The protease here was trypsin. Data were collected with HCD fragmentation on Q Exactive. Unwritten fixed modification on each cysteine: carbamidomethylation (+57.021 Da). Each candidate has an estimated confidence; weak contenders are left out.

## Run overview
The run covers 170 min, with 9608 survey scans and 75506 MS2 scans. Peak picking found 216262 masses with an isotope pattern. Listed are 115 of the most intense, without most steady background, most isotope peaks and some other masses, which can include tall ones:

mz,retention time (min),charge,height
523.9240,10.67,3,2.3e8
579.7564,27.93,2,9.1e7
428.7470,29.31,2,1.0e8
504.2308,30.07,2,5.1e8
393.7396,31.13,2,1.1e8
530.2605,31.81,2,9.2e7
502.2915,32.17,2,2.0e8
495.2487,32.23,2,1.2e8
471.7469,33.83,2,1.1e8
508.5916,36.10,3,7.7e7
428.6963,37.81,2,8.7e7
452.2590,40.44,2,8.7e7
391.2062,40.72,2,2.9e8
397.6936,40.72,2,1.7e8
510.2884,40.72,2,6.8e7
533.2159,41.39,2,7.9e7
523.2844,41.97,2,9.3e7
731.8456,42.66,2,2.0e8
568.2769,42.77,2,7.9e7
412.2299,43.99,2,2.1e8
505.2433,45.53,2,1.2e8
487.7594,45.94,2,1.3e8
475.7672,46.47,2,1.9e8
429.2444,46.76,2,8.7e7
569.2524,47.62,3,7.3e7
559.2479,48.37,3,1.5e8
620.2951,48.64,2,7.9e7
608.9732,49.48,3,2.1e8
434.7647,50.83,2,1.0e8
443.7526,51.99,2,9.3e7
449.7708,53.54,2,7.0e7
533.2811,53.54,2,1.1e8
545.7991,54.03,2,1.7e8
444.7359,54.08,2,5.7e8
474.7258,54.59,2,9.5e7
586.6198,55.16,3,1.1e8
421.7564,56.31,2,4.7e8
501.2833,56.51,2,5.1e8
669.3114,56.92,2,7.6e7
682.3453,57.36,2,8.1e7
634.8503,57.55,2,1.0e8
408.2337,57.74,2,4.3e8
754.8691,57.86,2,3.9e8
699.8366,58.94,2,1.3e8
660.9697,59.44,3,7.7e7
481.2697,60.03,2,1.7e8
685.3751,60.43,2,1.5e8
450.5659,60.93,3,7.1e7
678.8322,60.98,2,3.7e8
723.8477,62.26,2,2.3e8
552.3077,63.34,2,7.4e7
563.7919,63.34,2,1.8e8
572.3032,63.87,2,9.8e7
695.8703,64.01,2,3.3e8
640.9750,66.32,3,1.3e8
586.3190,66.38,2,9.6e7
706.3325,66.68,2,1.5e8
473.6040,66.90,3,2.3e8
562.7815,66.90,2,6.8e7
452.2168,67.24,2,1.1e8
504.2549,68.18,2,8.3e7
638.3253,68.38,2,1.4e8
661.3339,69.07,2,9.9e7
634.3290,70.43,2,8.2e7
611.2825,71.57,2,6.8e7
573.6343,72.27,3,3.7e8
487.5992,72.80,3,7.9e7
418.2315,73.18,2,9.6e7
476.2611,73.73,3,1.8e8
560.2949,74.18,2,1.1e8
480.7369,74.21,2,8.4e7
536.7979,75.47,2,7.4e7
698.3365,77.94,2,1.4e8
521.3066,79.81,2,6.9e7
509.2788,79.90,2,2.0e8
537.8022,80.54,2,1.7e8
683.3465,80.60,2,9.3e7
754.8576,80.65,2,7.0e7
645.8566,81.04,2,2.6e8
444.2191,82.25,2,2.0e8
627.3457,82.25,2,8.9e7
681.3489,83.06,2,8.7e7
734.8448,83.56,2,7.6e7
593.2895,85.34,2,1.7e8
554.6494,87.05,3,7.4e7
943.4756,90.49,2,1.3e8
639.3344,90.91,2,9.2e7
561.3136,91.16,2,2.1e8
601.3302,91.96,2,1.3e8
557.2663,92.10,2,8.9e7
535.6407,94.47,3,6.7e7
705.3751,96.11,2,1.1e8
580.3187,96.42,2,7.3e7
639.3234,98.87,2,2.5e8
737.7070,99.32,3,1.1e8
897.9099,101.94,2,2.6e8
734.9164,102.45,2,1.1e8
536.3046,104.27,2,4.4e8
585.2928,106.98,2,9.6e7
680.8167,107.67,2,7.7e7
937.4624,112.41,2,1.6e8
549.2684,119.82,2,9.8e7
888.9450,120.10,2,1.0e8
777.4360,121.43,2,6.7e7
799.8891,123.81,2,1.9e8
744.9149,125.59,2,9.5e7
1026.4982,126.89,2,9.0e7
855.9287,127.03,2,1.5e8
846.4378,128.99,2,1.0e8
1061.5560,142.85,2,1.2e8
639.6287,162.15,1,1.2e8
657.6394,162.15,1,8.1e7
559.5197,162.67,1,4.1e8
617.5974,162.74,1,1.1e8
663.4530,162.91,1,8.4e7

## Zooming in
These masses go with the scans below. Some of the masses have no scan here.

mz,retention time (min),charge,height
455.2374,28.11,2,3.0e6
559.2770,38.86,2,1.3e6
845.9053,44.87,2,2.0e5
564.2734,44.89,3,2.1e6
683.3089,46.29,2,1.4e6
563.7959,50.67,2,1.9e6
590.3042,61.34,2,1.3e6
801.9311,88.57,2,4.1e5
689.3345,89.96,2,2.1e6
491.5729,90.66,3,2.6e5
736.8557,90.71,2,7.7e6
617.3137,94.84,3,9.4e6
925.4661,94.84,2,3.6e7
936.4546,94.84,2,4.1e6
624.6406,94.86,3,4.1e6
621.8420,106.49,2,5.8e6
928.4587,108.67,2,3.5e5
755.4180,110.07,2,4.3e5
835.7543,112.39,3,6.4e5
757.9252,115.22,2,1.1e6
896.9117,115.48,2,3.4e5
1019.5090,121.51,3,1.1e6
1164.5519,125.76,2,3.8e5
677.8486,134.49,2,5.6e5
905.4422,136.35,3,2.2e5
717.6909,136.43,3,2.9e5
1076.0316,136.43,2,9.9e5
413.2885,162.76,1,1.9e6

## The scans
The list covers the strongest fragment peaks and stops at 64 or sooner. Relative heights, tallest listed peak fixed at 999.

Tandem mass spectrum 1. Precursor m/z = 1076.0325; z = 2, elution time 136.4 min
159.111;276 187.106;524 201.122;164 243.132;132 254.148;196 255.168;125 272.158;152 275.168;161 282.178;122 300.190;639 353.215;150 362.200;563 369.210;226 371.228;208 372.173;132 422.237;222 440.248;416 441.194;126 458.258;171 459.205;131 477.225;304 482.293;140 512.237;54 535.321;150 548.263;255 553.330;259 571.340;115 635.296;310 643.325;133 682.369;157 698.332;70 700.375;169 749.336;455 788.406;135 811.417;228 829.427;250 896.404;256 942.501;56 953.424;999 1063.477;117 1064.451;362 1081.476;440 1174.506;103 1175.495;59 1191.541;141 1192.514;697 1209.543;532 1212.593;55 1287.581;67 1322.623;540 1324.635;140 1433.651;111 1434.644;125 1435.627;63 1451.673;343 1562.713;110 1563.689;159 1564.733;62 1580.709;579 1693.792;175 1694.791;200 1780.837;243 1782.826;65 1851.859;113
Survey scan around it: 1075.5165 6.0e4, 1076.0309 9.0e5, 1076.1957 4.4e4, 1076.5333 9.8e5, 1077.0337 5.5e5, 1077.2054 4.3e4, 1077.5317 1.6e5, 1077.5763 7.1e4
Labelled peaks: {"a2": 159.111, "b2": 187.106, "y2-NH3": 201.122, "int LE": 243.132, "int LAS-H2O": 254.148, "int LAS": 272.158, "y3": 275.168, "b3-H2O": 282.178, "b3": 300.190, "b4-H2O": 353.215, "y4": 362.200, "b4": 371.228, "int LEE": 372.173, "b5-H2O": 440.248, "b5": 458.258, "int SLEE": 459.205, "y5": 477.225, "y6": 548.263, "b6-H2O": 553.330, "b6": 571.340, "y7": 635.296, "b7-H2O": 682.369, "b7": 700.375, "y8": 749.336, "b8-H2O": 811.417, "b8": 829.427, "y9": 896.404, "b9": 942.501, "y10": 953.424, "y11-H2O": 1063.477, "y11-NH3": 1064.451, "y11": 1081.476, "y12-H2O": 1191.541, "y12-NH3": 1192.514, "y12": 1209.543, "y13": 1322.623, "y14-H2O": 1433.651, "y14-NH3": 1434.644, "y14": 1451.673, "y15-H2O": 1562.713, "y15-NH3": 1563.689, "y15": 1580.709, "y16": 1693.792, "y16 isotope": 1694.791, "y17": 1780.837, "y18": 1851.859}
Peptide call: SVLASLEEIQQGFNSADSGAK
Estimated confidence: 0.99
Also possible: n/a

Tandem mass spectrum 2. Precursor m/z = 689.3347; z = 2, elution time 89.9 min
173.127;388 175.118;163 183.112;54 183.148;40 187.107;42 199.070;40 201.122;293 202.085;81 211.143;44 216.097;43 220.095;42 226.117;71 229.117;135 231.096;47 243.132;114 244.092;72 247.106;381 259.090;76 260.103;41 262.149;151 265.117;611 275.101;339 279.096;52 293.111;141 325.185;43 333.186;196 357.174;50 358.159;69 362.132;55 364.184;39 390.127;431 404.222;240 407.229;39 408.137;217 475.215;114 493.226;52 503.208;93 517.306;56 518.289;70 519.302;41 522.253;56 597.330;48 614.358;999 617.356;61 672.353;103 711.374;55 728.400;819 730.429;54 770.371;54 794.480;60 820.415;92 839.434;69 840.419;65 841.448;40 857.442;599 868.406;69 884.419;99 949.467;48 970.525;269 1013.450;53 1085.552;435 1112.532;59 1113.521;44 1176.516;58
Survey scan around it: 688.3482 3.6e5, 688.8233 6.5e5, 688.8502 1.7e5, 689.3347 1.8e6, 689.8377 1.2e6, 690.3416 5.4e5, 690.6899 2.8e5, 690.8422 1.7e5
Labelled peaks: {"y1": 175.118, "int PL-CO": 183.148, "int DL-CO": 201.122, "int PL": 211.143, "int EN-CO": 216.097, "int DL": 229.117, "int LE": 243.132, "int EN": 244.092, "y2": 262.149, "a2": 265.117, "b2-H2O": 275.101, "int YD": 279.096, "b2": 293.111, "int NPL": 325.185, "y3": 333.186, "int LEN": 357.174, "int DLE": 358.159, "b3-H2O": 390.127, "y4": 404.222, "b3": 408.137, "b4-H2O": 503.208, "y5": 517.306, "y6-NH3": 597.330, "y6": 614.358, "y7-NH3": 711.374, "y7": 728.400, "y8-H2O": 839.434, "y8-NH3": 840.419, "y8": 857.442, "y9": 970.525, "y10": 1085.552}
Peptide call: EYDLENPLAASR
Estimated confidence: 0.99
Also possible: n/a

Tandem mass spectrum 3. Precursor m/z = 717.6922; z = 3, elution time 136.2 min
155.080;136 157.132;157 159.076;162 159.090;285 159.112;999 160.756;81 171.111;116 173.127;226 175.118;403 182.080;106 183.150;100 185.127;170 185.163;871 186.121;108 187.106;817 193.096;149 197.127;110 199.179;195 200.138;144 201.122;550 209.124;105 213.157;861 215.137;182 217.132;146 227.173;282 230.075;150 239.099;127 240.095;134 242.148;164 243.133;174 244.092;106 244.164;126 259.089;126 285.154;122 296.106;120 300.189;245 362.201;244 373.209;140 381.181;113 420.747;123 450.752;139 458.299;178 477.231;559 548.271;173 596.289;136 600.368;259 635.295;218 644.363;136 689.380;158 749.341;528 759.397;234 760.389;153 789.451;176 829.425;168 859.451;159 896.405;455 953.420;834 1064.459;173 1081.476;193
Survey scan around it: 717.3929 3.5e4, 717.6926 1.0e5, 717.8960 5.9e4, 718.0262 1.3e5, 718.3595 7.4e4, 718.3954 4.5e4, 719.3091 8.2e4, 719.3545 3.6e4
The same neutral mass as scan 1, at another charge and at about the same time. Shared peaks include that scan's y4, y5, y6, y7, y8, y9, y10 and y11.
Labelled peaks: {"int LA-CO": 157.132, "int AS": 159.076, "a2": 159.112, "int LA": 185.127, "int VL-CO": 185.163, "b2": 187.106, "y2-H2O": 200.138, "y2-NH3": 201.122, "int VL": 213.157, "int LE-CO": 215.137, "int IQ": 242.148, "int LE": 243.133, "int EE": 259.089, "b3": 300.189, "y4": 362.201, "y5": 477.231, "y6": 548.271, "y7": 635.295, "y8": 749.341, "b8": 829.425, "y9": 896.405, "y10": 953.420, "y11-NH3": 1064.459, "y11": 1081.476}
Peptide call: SVLASLEEIQQGFNSADSGAK
Estimated confidence: 0.99
Also possible: n/a

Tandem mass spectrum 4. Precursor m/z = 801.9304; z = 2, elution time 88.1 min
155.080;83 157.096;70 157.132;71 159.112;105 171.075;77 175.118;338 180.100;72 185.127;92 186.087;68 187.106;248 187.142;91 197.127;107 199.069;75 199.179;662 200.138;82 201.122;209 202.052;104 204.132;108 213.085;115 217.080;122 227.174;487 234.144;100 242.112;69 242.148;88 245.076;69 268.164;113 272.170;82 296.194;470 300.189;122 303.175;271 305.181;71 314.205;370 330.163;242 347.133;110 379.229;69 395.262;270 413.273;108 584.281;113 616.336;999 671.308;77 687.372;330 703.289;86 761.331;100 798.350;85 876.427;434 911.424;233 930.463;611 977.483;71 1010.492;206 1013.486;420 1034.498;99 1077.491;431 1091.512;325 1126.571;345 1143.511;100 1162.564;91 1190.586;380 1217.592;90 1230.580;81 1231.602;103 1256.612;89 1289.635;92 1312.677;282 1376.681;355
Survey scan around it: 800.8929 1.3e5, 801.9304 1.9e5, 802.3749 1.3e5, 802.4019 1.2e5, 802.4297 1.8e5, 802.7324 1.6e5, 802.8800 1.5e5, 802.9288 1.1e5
Labelled peaks: {"int PG": 155.080, "int SV-CO": 159.112, "y1": 175.118, "int NA": 186.087, "int SV": 187.106, "a2": 199.179, "int IS": 201.122, "b2": 227.174, "int PGS": 242.112, "b3-H2O": 296.194, "int ISV": 300.189, "b3": 314.205, "b4-H2O": 395.262, "b4": 413.273, "y6": 616.336, "y7": 687.372, "y9": 930.463, "y10": 1077.491, "y11-CH4SO": 1126.571, "y11": 1190.586, "y12": 1289.635, "y13-CH4SO": 1312.677, "y13": 1376.681}
Peptide call: IISVLM(ox)ENAPGSLSR
Estimated confidence: 0.99
Also possible: n/a

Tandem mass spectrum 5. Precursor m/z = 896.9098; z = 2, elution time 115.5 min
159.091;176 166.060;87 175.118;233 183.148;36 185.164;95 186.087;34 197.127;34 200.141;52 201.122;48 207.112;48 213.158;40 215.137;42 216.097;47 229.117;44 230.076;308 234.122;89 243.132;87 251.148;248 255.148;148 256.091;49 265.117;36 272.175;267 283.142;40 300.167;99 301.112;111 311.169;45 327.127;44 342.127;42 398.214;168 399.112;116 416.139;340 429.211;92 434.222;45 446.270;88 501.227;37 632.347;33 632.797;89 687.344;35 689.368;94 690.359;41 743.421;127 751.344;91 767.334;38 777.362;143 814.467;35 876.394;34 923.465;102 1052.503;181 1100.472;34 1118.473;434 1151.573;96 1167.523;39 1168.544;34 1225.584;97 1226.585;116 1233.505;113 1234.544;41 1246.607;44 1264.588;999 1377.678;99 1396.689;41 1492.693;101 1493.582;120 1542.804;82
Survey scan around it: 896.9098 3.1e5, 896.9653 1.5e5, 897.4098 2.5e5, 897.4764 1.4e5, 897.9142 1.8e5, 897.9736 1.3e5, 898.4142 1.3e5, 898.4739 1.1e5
Labelled peaks: {"W immonium": 159.091, "y1": 175.118, "int NA": 186.087, "int SI": 201.122, "int DL": 229.117, "b2": 230.076, "b3": 301.112, "int PDE": 342.127, "b4-NH3": 399.112, "b4": 416.139, "y4": 446.270, "y5": 632.347, "y11^2": 632.797, "y6": 689.368, "y8": 923.465, "y9": 1052.503, "y10": 1167.523, "y11": 1264.588, "y12": 1377.678, "y13": 1492.693}
Peptide call: DNADLPDESFGWSIAR
Estimated confidence: 0.99
Also possible: n/a

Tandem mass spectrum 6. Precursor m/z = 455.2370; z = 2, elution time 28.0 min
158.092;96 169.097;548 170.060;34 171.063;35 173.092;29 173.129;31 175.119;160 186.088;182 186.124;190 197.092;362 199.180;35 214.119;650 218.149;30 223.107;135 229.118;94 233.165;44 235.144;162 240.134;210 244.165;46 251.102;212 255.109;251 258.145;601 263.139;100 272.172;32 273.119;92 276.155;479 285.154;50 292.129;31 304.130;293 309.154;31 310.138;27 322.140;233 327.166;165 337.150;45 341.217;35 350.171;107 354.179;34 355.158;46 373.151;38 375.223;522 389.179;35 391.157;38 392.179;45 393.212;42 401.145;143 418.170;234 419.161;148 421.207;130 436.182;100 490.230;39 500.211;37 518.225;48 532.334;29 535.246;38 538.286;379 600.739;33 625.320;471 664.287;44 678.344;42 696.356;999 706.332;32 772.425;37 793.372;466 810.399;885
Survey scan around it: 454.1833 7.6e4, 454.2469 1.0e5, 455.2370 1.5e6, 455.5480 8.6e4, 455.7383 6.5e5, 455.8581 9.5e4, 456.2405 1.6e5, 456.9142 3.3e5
Labelled peaks: {"int NA-CO": 158.092, "int NA": 186.088, "a2": 186.124, "b2-NH3": 197.092, "b2": 214.119, "int SY-CO": 223.107, "int VE": 229.118, "int YV-CO": 235.144, "int SY": 251.102, "int NAS-H2O": 255.109, "y2-H2O": 258.145, "int YV": 263.139, "int NAS": 273.119, "y2": 276.155, "b3": 285.154, "int ASY-H2O": 304.130, "int ASY": 322.140, "int SYV": 350.171, "b4-H2O": 354.179, "b4-NH3": 355.158, "y3": 375.223, "int YVE": 392.179, "int ASYV": 421.207, "int NASY": 436.182, "b5-NH3": 518.225, "b5": 535.246, "y4": 538.286, "y5": 625.320, "y6-H2O": 678.344, "y6": 696.356, "y7-NH3": 793.372, "y7": 810.399}
Peptide call: VNASYVEK
Estimated confidence: 0.99
Also possible: n/a

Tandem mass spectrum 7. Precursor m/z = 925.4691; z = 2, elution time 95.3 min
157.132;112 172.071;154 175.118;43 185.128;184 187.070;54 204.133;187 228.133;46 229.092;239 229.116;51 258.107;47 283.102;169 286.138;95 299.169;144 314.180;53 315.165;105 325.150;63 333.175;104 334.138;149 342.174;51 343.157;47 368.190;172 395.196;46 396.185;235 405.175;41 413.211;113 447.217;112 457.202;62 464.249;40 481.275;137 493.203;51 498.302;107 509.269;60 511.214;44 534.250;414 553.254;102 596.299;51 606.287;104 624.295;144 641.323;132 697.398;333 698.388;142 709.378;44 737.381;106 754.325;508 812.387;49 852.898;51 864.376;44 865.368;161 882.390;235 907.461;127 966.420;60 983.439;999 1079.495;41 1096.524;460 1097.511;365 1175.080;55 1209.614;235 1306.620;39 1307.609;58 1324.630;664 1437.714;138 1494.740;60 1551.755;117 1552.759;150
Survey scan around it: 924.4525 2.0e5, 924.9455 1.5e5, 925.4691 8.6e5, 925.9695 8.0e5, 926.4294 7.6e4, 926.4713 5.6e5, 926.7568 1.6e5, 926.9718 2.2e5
Labelled peaks: {"a2": 157.132, "int NG": 172.071, "b2": 185.128, "int EG": 187.070, "y2": 204.133, "int GGI": 228.133, "int NGG": 229.092, "int ID": 229.116, "int GID": 286.138, "b3": 299.169, "y3-H2O": 315.165, "y3": 333.175, "int NGGI": 342.174, "int GGID": 343.157, "b5-NH3": 396.185, "b5": 413.211, "y4": 447.217, "b6-NH3": 509.269, "y5": 534.250, "y11-H2O^2": 596.299, "b7-NH3": 624.295, "b7": 641.323, "b8-NH3": 737.381, "y7": 754.325, "y8-H2O": 864.376, "y8-NH3": 865.368, "y8": 882.390, "y9-NH3": 966.420, "y9": 983.439, "y10-NH3": 1079.495, "y10": 1096.524, "y11": 1209.614, "y12-H2O": 1306.620, "y12-NH3": 1307.609, "y12": 1324.630, "y13": 1437.714, "y14": 1494.740, "y15": 1551.755, "y15 isotope": 1552.759}
Peptide call: LANGGIDLITQGYSNEGK
Estimated confidence: 0.99
Also possible: n/a

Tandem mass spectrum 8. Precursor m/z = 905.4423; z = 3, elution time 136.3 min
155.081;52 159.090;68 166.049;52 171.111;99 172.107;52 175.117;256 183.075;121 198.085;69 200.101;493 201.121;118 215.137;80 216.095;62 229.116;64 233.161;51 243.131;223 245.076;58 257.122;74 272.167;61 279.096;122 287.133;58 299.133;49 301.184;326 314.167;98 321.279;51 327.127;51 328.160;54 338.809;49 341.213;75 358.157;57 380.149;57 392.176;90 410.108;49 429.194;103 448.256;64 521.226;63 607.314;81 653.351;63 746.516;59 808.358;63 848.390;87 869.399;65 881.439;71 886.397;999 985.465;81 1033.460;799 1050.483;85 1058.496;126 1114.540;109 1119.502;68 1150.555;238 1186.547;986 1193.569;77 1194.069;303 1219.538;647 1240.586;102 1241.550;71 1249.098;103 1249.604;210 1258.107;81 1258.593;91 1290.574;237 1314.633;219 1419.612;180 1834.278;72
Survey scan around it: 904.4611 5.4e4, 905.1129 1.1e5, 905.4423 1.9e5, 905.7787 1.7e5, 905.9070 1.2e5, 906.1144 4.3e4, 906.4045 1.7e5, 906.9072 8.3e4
Labelled peaks: {"a2": 172.107, "y1": 175.117, "b2-NH3": 183.075, "b2": 200.101, "int QSA": 287.133, "int ALE": 314.167, "b3": 328.160, "int YDI": 392.176, "y5": 607.314, "y19^2": 1114.540, "y10": 1186.547, "y21^2": 1193.569, "y21^2 isotope": 1194.069, "y11": 1314.633}
Peptide call: AQQSALENDSLELKPFGYDIFGDR as its M+1 isotope
Estimated confidence: 0.55
Also possible: AQQSALEN(deam)DSLELKPFGYDIFGDR (prob. 0.35)
A deamidated peptide is hard to tell from a heavier isotope of the unmodified one.

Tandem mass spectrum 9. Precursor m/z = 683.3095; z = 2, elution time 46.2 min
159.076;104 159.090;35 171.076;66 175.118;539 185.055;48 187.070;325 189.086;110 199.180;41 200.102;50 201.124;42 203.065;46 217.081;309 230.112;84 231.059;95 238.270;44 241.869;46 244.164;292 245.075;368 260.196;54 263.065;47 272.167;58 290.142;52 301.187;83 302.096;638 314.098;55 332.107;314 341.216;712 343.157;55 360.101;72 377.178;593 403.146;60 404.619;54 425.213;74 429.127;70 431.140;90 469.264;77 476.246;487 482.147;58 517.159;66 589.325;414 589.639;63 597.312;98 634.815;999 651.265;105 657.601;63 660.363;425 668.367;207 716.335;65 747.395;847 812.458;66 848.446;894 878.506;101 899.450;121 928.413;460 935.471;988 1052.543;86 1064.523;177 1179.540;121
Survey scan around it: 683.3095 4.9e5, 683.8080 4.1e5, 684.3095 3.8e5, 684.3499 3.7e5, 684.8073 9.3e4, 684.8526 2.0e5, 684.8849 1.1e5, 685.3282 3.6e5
Labelled peaks: {"a2": 159.076, "int ST-H2O": 171.076, "y1": 175.118, "int SD-H2O": 185.055, "b2": 187.070, "int ST": 189.086, "int SD": 203.065, "int ES": 217.081, "int DD": 231.059, "int DE": 245.075, "y2": 290.142, "b3": 302.096, "int DES-H2O": 314.098, "int DES": 332.107, "int DDE": 360.101, "y3": 377.178, "a4": 403.146, "b4": 431.140, "y4": 476.246, "y5": 589.325, "y6": 660.363, "y7": 747.395, "y8": 848.446, "y9": 935.471, "y10": 1064.523, "y11": 1179.540}
Peptide call: ADDESTSALVSDR
Estimated confidence: 0.99
Also possible: n/a

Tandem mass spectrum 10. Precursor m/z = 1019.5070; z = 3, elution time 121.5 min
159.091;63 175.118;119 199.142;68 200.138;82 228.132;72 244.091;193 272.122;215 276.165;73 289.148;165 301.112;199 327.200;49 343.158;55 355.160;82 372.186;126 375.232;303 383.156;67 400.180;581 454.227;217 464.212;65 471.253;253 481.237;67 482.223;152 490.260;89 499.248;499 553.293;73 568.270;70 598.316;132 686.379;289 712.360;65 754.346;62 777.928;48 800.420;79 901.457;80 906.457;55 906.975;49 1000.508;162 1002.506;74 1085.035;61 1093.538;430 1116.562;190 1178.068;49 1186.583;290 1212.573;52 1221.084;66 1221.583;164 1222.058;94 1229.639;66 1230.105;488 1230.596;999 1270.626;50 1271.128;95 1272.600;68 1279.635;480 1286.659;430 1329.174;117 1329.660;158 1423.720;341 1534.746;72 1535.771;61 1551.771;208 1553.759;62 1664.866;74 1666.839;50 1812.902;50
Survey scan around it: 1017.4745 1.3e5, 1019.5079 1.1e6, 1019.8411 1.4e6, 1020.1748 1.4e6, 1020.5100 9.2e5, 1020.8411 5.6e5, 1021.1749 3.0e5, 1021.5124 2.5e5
Labelled peaks: {"W immonium": 159.091, "y1": 175.118, "int VV": 199.142, "int QV-CO": 200.138, "int QV": 228.132, "int DQ": 244.091, "b3": 272.122, "y2": 276.165, "int GDQ": 301.112, "int QVV": 327.200, "int DQV": 343.158, "a4": 372.186, "y3": 375.232, "b4-NH3": 383.156, "b4": 400.180, "a5": 471.253, "b5-H2O": 481.237, "b5-NH3": 482.223, "y4": 490.260, "b5": 499.248, "b6": 598.316, "y6": 686.379, "y13^2": 712.360, "y7": 800.420, "y18^2": 1000.508, "y9": 1002.506, "y20-NH3^2": 1085.035, "y20^2": 1093.538, "y10": 1116.562, "y21-NH3^2": 1178.068, "y21^2": 1186.583, "y22-H2O^2": 1221.084, "y22-NH3^2": 1221.583, "y11": 1229.639, "y22^2": 1230.105, "y22^2 isotope": 1230.596, "y23-H2O^2": 1270.626, "y23-H2O^2 isotope": 1271.128, "y23^2": 1279.635, "y12": 1286.659, "y13": 1423.720, "y14-NH3": 1534.746, "y14": 1551.771, "y15": 1664.866}
Peptide call: VGDQVVSWGESTFIQHGINTTNPVDVTR
Estimated confidence: 0.99
Also possible: n/a

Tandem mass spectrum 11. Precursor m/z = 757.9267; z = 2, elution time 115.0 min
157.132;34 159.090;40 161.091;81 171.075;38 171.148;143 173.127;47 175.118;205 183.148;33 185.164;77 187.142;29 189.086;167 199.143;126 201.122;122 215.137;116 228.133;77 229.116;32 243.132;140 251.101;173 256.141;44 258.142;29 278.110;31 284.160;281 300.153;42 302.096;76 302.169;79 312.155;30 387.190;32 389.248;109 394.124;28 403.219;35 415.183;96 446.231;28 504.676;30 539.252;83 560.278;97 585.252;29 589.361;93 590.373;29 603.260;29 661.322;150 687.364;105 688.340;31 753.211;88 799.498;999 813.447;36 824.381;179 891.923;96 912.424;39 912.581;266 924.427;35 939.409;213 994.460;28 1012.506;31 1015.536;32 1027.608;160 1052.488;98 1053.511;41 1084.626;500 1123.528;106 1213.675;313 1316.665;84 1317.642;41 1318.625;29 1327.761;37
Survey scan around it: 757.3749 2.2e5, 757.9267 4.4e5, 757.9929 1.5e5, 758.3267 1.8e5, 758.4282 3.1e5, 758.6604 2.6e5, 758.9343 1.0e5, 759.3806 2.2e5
Labelled peaks: {"a2": 161.091, "b2-H2O": 171.075, "int SL-CO": 173.127, "y1": 175.118, "int IT-CO": 187.142, "b2": 189.086, "int SL": 201.122, "int IT": 215.137, "int DL": 229.116, "int LE": 243.132, "b3-H2O": 284.160, "int LEG": 300.153, "int EGD": 302.096, "b3": 302.169, "y3": 389.248, "b6-H2O": 585.252, "y5": 589.361, "b6": 603.260, "y7": 799.498, "y8": 912.581, "y9": 1027.608, "y10": 1084.626, "y11": 1213.675}
Peptide call: TSLEGDLPITVITR
Estimated confidence: 0.99
Also possible: n/a

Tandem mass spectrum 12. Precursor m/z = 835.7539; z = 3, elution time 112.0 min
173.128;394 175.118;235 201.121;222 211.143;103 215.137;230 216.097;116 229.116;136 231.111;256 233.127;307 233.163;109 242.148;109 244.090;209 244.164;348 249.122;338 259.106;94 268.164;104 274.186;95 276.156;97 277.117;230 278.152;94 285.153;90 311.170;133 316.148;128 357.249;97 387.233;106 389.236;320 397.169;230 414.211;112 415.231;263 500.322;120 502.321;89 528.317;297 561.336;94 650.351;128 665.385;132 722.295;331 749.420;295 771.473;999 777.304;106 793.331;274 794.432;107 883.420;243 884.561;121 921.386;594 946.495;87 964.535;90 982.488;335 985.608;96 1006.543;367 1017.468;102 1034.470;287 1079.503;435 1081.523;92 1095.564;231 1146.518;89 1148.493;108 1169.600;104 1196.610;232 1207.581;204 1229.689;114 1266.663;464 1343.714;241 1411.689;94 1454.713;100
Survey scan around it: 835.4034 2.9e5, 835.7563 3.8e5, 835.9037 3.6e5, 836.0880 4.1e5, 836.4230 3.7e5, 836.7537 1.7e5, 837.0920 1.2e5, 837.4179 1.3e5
Labelled peaks: {"int GDA": 244.090, "y2": 244.164, "int PLG": 268.164, "y3": 357.249, "b9^2": 397.169, "int PLGF": 415.231, "int PLGFL": 528.317, "y5": 561.336, "b8": 722.295, "y7": 771.473, "b9": 793.331, "y8": 884.561, "b10": 921.386, "y9": 985.608, "b11": 1034.470, "y13": 1343.714}
Peptide call: HNANGGGNAQLQDGDATIPLGFLPK
Estimated confidence: 0.99
Also possible: n/a

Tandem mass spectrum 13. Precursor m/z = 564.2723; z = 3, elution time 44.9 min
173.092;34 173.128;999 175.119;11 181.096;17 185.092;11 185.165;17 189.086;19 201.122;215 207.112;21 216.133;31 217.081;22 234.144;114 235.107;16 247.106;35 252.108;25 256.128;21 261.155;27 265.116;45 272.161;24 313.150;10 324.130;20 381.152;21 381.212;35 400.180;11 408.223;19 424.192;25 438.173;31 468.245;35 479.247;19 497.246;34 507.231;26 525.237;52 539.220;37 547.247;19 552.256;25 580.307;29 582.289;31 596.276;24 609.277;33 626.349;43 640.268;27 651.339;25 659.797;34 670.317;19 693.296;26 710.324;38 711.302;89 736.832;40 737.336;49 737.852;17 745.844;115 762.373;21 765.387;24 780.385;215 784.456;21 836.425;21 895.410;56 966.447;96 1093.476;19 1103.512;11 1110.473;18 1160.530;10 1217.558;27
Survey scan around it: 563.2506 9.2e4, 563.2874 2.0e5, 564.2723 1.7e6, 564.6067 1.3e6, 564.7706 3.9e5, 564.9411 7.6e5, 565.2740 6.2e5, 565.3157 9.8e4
Labelled peaks: {"int AT": 173.092, "a2": 173.128, "b2": 201.122, "int SF-CO": 207.112, "y2-H2O": 216.133, "y2": 234.144, "int SF": 235.107, "int GGH": 252.108, "b3": 272.161, "int PTN": 313.150, "int HAD": 324.130, "int GHAD": 381.152, "y3": 381.212, "int PTNS": 400.180, "y4": 468.245, "int PTNSF": 547.247, "y10^2": 552.256, "y5": 582.289, "y12^2": 609.277, "y13^2": 659.797, "y14^2": 710.324, "y15-H2O^2": 736.832, "y15-NH3^2": 737.336, "y15^2": 745.844, "y7-H2O": 762.373, "y7": 780.385, "y8": 895.410, "y9": 966.447, "y10": 1103.512, "y11": 1160.530, "y12": 1217.558}
Peptide call: SIATTGGHADPTNSFSK
Estimated confidence: 0.99
Also possible: n/a

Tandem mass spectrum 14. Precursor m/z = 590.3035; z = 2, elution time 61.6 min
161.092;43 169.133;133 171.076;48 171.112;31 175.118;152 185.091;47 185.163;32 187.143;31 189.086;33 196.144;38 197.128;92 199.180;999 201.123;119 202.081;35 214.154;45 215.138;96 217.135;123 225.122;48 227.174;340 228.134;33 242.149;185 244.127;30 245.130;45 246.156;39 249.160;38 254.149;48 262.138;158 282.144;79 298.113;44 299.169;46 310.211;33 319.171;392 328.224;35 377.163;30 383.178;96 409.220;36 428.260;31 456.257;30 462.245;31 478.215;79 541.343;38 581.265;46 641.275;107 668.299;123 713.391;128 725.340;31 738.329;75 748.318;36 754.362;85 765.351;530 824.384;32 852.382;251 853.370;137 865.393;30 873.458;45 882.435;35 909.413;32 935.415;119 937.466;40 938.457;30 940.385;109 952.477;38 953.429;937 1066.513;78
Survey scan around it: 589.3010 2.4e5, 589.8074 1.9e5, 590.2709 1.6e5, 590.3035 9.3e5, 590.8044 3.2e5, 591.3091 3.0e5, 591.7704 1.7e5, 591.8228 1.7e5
Labelled peaks: {"int TS-CO": 161.092, "int TS-H2O": 171.076, "y1": 175.118, "int SP": 185.091, "int IT-CO": 187.143, "int TS": 189.086, "int IT-H2O": 197.128, "a2": 199.180, "int IT": 215.138, "b2": 227.174, "b3-H2O": 310.211, "y3": 319.171, "b3": 328.224, "y7^2": 383.178, "y5": 581.265, "y6": 668.299, "y7-NH3": 748.318, "y7": 765.351, "y8": 852.382, "y9-H2O": 935.415, "y9": 953.429, "y10": 1066.513}
Peptide call: IITSPSFDGSR
Estimated confidence: 0.99
Also possible: n/a

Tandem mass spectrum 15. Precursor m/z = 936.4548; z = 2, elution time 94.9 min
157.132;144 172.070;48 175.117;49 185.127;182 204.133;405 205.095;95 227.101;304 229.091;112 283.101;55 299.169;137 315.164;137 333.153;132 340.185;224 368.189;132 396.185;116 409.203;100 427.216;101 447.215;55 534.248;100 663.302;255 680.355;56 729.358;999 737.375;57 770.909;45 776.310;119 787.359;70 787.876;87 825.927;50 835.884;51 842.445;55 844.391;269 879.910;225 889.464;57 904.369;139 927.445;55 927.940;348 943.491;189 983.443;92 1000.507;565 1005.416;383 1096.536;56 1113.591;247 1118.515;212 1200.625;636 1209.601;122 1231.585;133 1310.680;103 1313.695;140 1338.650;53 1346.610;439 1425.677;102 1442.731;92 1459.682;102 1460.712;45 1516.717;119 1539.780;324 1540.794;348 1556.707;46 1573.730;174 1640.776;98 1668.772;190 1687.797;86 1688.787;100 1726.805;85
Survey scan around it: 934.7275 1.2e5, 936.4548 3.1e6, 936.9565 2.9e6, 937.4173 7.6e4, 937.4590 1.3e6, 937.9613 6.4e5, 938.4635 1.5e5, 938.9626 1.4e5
Compared with scan 7, this peptide measures about 21.97 Da heavier. Recurring here: that scan's b2, b3, y2, y4, y5, y9 and y11. Shifted by that mass: scan 7's b7 to 663.302, y12 to 1346.610, y13 to 1459.682, y14 to 1516.717, y15 to 1573.730.
Labelled peaks: {"a2": 157.132, "b2": 185.127, "y2": 204.133, "int NGG": 229.091, "b3": 299.169, "y3-H2O": 315.164, "b5-NH3": 396.185, "y4": 447.215, "y5": 534.248, "b7": 663.302, "y16-NH3^2": 835.884, "y16^2": 844.391, "y17^2": 879.910, "b9": 889.464, "parent-H2O^2": 927.445, "parent-NH3^2": 927.940, "y9": 983.443, "y11": 1209.601, "b13": 1338.650, "y12": 1346.610, "b14": 1425.677, "y13": 1459.682, "y14": 1516.717, "y15-NH3": 1556.707, "y15": 1573.730, "a16": 1640.776, "b16": 1668.772}
Peptide call: LANGGIDLITQGYSNEGK and a sodium ion in place of a proton (+21.982 Da), position not fixed by the fragments
Estimated confidence: 0.90
Also possible: n/a

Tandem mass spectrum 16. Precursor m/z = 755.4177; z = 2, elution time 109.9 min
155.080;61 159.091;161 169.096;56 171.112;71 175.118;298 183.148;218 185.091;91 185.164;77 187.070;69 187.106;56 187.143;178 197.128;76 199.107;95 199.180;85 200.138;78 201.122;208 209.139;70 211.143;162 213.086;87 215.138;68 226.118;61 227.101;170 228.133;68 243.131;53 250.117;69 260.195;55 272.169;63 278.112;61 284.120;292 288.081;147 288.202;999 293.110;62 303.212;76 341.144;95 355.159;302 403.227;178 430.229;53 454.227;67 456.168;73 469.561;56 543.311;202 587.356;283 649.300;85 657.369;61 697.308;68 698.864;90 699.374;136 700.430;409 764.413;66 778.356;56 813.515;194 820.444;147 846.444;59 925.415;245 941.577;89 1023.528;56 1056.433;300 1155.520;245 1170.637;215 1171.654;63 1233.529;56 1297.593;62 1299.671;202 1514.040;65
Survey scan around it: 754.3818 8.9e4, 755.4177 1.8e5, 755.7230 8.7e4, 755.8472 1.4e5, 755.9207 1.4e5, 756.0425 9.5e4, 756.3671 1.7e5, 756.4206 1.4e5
Labelled peaks: {"y1": 175.118, "a2": 183.148, "b2": 211.143, "y2": 288.202, "int PEN": 341.144, "y3": 403.227, "b4": 454.227, "int PEND": 456.168, "y5": 587.356, "b6": 697.308, "y12^2": 698.864, "y6": 700.430, "y7": 813.515, "y8": 941.577, "y10": 1170.637, "y11": 1299.671}
Peptide call: LPENDQILAIDLR
Estimated confidence: 0.99
Also possible: n/a

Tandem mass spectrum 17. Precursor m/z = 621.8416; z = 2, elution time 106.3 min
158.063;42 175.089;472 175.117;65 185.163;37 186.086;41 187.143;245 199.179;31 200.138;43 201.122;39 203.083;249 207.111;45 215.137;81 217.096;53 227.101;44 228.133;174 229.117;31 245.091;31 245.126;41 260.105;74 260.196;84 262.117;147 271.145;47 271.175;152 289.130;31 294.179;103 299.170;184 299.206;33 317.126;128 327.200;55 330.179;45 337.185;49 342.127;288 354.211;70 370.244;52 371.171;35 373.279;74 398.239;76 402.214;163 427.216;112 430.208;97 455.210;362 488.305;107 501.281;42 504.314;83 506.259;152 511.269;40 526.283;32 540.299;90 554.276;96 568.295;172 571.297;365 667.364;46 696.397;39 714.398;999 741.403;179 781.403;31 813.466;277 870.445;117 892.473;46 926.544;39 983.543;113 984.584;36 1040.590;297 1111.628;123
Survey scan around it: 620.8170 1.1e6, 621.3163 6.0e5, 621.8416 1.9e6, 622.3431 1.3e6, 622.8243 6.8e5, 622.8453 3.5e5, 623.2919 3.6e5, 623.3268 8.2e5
Labelled peaks: {"a2": 175.089, "int AGG": 186.086, "int DL-CO": 201.122, "b2": 203.083, "int PE": 227.101, "int GGL": 228.133, "int DL": 229.117, "b3": 260.105, "y2": 260.196, "a4": 289.130, "int AGGL": 299.170, "b4": 317.126, "int GGLV": 327.200, "int PED": 342.127, "y3": 373.279, "a5": 402.214, "b5": 430.208, "int PEDL": 455.210, "y4": 488.305, "b6-H2O": 511.269, "int PEDLI": 568.295, "y6": 714.398, "y7": 813.466, "y8": 926.544, "y10": 1040.590, "y11": 1111.628}
Peptide call: MAGGLVPEDLIK
Estimated confidence: 0.99
Also possible: n/a

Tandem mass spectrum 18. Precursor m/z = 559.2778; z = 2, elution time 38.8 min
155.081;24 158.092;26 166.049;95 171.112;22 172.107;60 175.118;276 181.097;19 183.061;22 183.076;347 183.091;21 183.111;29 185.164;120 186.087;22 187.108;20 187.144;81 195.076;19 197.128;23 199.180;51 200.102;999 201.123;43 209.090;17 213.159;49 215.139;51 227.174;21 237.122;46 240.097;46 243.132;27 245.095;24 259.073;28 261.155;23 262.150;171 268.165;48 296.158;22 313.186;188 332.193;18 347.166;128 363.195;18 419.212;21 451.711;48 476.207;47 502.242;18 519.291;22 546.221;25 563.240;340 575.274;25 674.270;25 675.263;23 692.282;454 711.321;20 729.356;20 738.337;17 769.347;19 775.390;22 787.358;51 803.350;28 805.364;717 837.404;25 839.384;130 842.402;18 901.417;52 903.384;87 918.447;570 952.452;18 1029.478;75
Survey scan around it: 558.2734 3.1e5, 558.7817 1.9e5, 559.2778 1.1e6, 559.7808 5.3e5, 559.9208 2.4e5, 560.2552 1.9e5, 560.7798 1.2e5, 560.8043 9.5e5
Labelled peaks: {"y1-NH3": 158.092, "a2": 172.107, "y1": 175.118, "b2-NH3": 183.076, "int IL-CO": 199.180, "b2": 200.102, "int LE-CO": 215.139, "int IL": 227.174, "int LE": 243.132, "b3-NH3": 296.158, "b3": 313.186, "y3": 347.166, "y4": 476.207, "y5": 563.240, "y6-H2O": 674.270, "y6": 692.282, "y7-H2O": 787.358, "y7": 805.364, "y8-NH3": 901.417, "y8": 918.447, "y9-NH3": 1029.478}
Peptide call: AQILESEGDR
Estimated confidence: 0.99
Also possible: n/a

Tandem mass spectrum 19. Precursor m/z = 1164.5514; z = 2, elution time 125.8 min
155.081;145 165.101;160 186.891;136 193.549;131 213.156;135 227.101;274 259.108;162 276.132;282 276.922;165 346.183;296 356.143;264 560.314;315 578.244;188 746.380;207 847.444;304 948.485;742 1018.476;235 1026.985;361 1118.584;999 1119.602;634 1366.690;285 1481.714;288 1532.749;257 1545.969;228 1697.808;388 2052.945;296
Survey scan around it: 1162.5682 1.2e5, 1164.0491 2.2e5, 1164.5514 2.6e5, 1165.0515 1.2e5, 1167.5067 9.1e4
Labelled peaks: {"int PE": 227.101, "b2-NH3": 259.108, "b2": 276.132, "y3": 346.183, "int PEE": 356.143, "y5": 560.314, "y6": 746.380, "y7": 847.444, "y8": 948.485, "y18-NH3^2": 1018.476, "y18^2": 1026.985, "y10": 1118.584, "y12": 1366.690, "y13": 1481.714, "y15": 1697.808, "y18": 2052.945}
Peptide call: FQPEEN(deam)TDTFGLTTWTLNGR
Estimated confidence: 0.80
Also possible: FQPEENTDTFGLTTWTLNGR as its M+1 isotope (prob. 0.10)
A deamidated peptide is hard to tell from a heavier isotope of the unmodified one.

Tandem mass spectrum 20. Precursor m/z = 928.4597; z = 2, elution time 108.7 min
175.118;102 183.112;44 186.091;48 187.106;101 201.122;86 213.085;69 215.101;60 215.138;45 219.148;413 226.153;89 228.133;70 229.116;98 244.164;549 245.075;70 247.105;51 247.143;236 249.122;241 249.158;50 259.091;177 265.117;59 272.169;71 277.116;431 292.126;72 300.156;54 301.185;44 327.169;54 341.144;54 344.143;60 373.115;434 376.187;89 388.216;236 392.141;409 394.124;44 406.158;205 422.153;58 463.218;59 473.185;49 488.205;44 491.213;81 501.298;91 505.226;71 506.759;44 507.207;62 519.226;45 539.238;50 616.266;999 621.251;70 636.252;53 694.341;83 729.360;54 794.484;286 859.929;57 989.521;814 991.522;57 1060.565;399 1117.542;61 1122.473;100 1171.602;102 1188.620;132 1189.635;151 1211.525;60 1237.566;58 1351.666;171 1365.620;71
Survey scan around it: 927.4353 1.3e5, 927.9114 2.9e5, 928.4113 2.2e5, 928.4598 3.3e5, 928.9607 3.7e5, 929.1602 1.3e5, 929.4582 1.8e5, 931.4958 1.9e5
Labelled peaks: {"a2": 219.148, "y2-H2O": 226.153, "y2": 244.164, "b2": 247.143, "y3": 301.185, "b3": 376.187, "y4": 388.216, "int FEE": 406.158, "int EEY": 422.153, "y5": 501.298, "b4": 505.226, "y9": 989.521, "y10": 1060.565, "y11-NH3": 1171.602, "y11": 1188.620, "y12": 1351.666}
Peptide call: VFEEYQAPYIDLSGPK
Estimated confidence: 0.99
Also possible: n/a

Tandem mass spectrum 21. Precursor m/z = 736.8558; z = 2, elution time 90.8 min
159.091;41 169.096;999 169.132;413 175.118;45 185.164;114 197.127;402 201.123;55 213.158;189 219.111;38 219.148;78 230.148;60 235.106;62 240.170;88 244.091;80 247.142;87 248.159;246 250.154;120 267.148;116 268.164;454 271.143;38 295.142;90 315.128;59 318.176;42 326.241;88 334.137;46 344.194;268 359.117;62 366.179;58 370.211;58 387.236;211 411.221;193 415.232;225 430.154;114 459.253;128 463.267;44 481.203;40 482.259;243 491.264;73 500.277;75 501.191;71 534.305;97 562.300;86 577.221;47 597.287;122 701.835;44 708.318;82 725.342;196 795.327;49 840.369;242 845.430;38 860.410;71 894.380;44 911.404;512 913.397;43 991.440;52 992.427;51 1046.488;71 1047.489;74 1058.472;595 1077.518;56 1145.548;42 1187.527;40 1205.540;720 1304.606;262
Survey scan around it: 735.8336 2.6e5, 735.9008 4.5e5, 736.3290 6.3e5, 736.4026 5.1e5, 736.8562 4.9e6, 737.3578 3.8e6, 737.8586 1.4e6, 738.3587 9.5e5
Labelled peaks: {"b2": 169.096, "int PV-CO": 169.132, "int PV": 197.127, "int FA": 219.111, "int VF-CO": 219.148, "y2-H2O": 230.148, "int AY": 235.106, "a3": 240.170, "int DQ": 244.091, "int VF": 247.142, "y2": 248.159, "b3-H2O": 250.154, "int FF-CO": 267.148, "b3": 268.164, "int FF": 295.142, "int ADQ": 315.128, "int FAD": 334.137, "int PVF": 344.194, "int DQD": 359.117, "int FFA": 366.179, "a4": 387.236, "y3": 411.221, "b4": 415.232, "int ADQD": 430.154, "int FFAD": 481.203, "y4": 482.259, "int PVFF": 491.264, "a5": 534.305, "b5": 562.300, "y5": 597.287, "y6-NH3": 708.318, "y6": 725.342, "y7": 840.369, "y8-NH3": 894.380, "y8": 911.404, "b9": 991.440, "y9": 1058.472, "y10-H2O": 1187.527, "y10": 1205.540, "y11": 1304.606}
Peptide call: APVFFADQDAYTK
Estimated confidence: 0.99
Also possible: n/a

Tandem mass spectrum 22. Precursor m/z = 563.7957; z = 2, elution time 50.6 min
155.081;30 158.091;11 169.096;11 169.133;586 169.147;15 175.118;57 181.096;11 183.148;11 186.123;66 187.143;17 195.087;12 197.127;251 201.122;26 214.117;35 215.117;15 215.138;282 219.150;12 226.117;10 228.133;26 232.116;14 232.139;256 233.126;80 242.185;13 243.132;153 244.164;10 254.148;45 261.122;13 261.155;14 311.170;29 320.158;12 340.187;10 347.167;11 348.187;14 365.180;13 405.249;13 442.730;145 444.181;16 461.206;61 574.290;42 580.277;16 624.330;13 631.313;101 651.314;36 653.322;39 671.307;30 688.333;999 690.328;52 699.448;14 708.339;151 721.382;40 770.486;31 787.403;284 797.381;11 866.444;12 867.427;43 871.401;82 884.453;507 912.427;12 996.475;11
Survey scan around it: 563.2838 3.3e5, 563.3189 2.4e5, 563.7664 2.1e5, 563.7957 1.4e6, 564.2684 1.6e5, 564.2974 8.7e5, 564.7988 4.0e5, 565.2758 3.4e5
Labelled peaks: {"y1-NH3": 158.091, "int PV-CO": 169.133, "y1": 175.118, "int PV": 197.127, "int VGG": 214.117, "a2": 215.138, "int LN": 228.133, "y2": 232.139, "b2": 243.132, "int PVG": 254.148, "int PVGG": 311.170, "b3": 340.187, "y3": 347.167, "y9^2": 442.730, "y4-NH3": 444.181, "y4": 461.206, "y5": 574.290, "y6": 631.313, "y7-NH3": 671.307, "y7": 688.333, "y8": 787.403, "y9-H2O": 866.444, "y9-NH3": 867.427, "y9": 884.453, "y10-NH3": 996.475}
Peptide call: IEPVGGLNDGR
Estimated confidence: 0.99
Also possible: n/a

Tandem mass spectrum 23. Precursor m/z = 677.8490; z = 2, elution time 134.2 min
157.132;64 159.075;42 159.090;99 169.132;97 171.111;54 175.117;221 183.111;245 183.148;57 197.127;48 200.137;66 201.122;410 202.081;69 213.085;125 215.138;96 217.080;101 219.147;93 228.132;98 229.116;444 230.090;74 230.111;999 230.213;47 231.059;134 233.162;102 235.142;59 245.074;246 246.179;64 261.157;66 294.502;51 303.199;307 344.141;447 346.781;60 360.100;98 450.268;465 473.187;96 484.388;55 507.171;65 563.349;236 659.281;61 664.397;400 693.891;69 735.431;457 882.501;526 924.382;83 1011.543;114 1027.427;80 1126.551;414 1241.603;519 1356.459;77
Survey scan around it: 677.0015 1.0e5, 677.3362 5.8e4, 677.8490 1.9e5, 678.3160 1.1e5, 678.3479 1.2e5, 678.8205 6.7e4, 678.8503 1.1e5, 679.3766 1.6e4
Labelled peaks: {"int TL-H2O": 197.127, "a2": 201.122, "int TL": 215.138, "int DE-CO": 217.080, "b2": 229.116, "int DD": 231.059, "int LF-CO": 233.162, "int DE": 245.074, "y2": 246.179, "int LF": 261.157, "y3": 303.199, "b3": 344.141, "int DDE": 360.100, "y4": 450.268, "b4": 473.187, "int DDEF": 507.171, "y5": 563.349, "y6": 664.397, "y7": 735.431, "y8": 882.501, "y9": 1011.543, "y11": 1241.603}
Peptide call: IDDEFATLFGVK
Estimated confidence: 0.99
Also possible: n/a

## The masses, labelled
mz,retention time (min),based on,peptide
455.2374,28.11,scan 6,VNASYVEK
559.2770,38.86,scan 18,AQILESEGDR
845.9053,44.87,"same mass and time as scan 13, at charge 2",SIATTGGHADPTNSFSK
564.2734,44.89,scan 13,SIATTGGHADPTNSFSK
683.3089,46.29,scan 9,ADDESTSALVSDR
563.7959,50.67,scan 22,IEPVGGLNDGR
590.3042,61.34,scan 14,IITSPSFDGSR
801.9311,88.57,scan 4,IISVLM(ox)ENAPGSLSR
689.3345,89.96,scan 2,EYDLENPLAASR
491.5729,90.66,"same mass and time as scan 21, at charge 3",APVFFADQDAYTK
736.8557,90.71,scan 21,APVFFADQDAYTK
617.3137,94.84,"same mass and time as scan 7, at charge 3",LANGGIDLITQGYSNEGK
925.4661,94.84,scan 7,LANGGIDLITQGYSNEGK
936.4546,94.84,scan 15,"LANGGIDLITQGYSNEGK, carrying a sodium ion in place of a proton (+21.982 Da) at an undetermined site"
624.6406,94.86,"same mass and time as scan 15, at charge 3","LANGGIDLITQGYSNEGK and a sodium ion in place of a proton (+21.982 Da), position not fixed by the fragments"
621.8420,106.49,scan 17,MAGGLVPEDLIK
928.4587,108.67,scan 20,VFEEYQAPYIDLSGPK
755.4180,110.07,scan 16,LPENDQILAIDLR
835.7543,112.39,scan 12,HNANGGGNAQLQDGDATIPLGFLPK
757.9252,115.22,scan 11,TSLEGDLPITVITR
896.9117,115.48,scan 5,DNADLPDESFGWSIAR
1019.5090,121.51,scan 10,VGDQVVSWGESTFIQHGINTTNPVDVTR
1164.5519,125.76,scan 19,FQPEEN(deam)TDTFGLTTWTLNGR (uncertain)
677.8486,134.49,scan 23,IDDEFATLFGVK
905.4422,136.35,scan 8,AQQSALENDSLELKPFGYDIFGDR as its M+1 isotope (uncertain)
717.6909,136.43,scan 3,SVLASLEEIQQGFNSADSGAK
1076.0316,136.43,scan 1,SVLASLEEIQQGFNSADSGAK
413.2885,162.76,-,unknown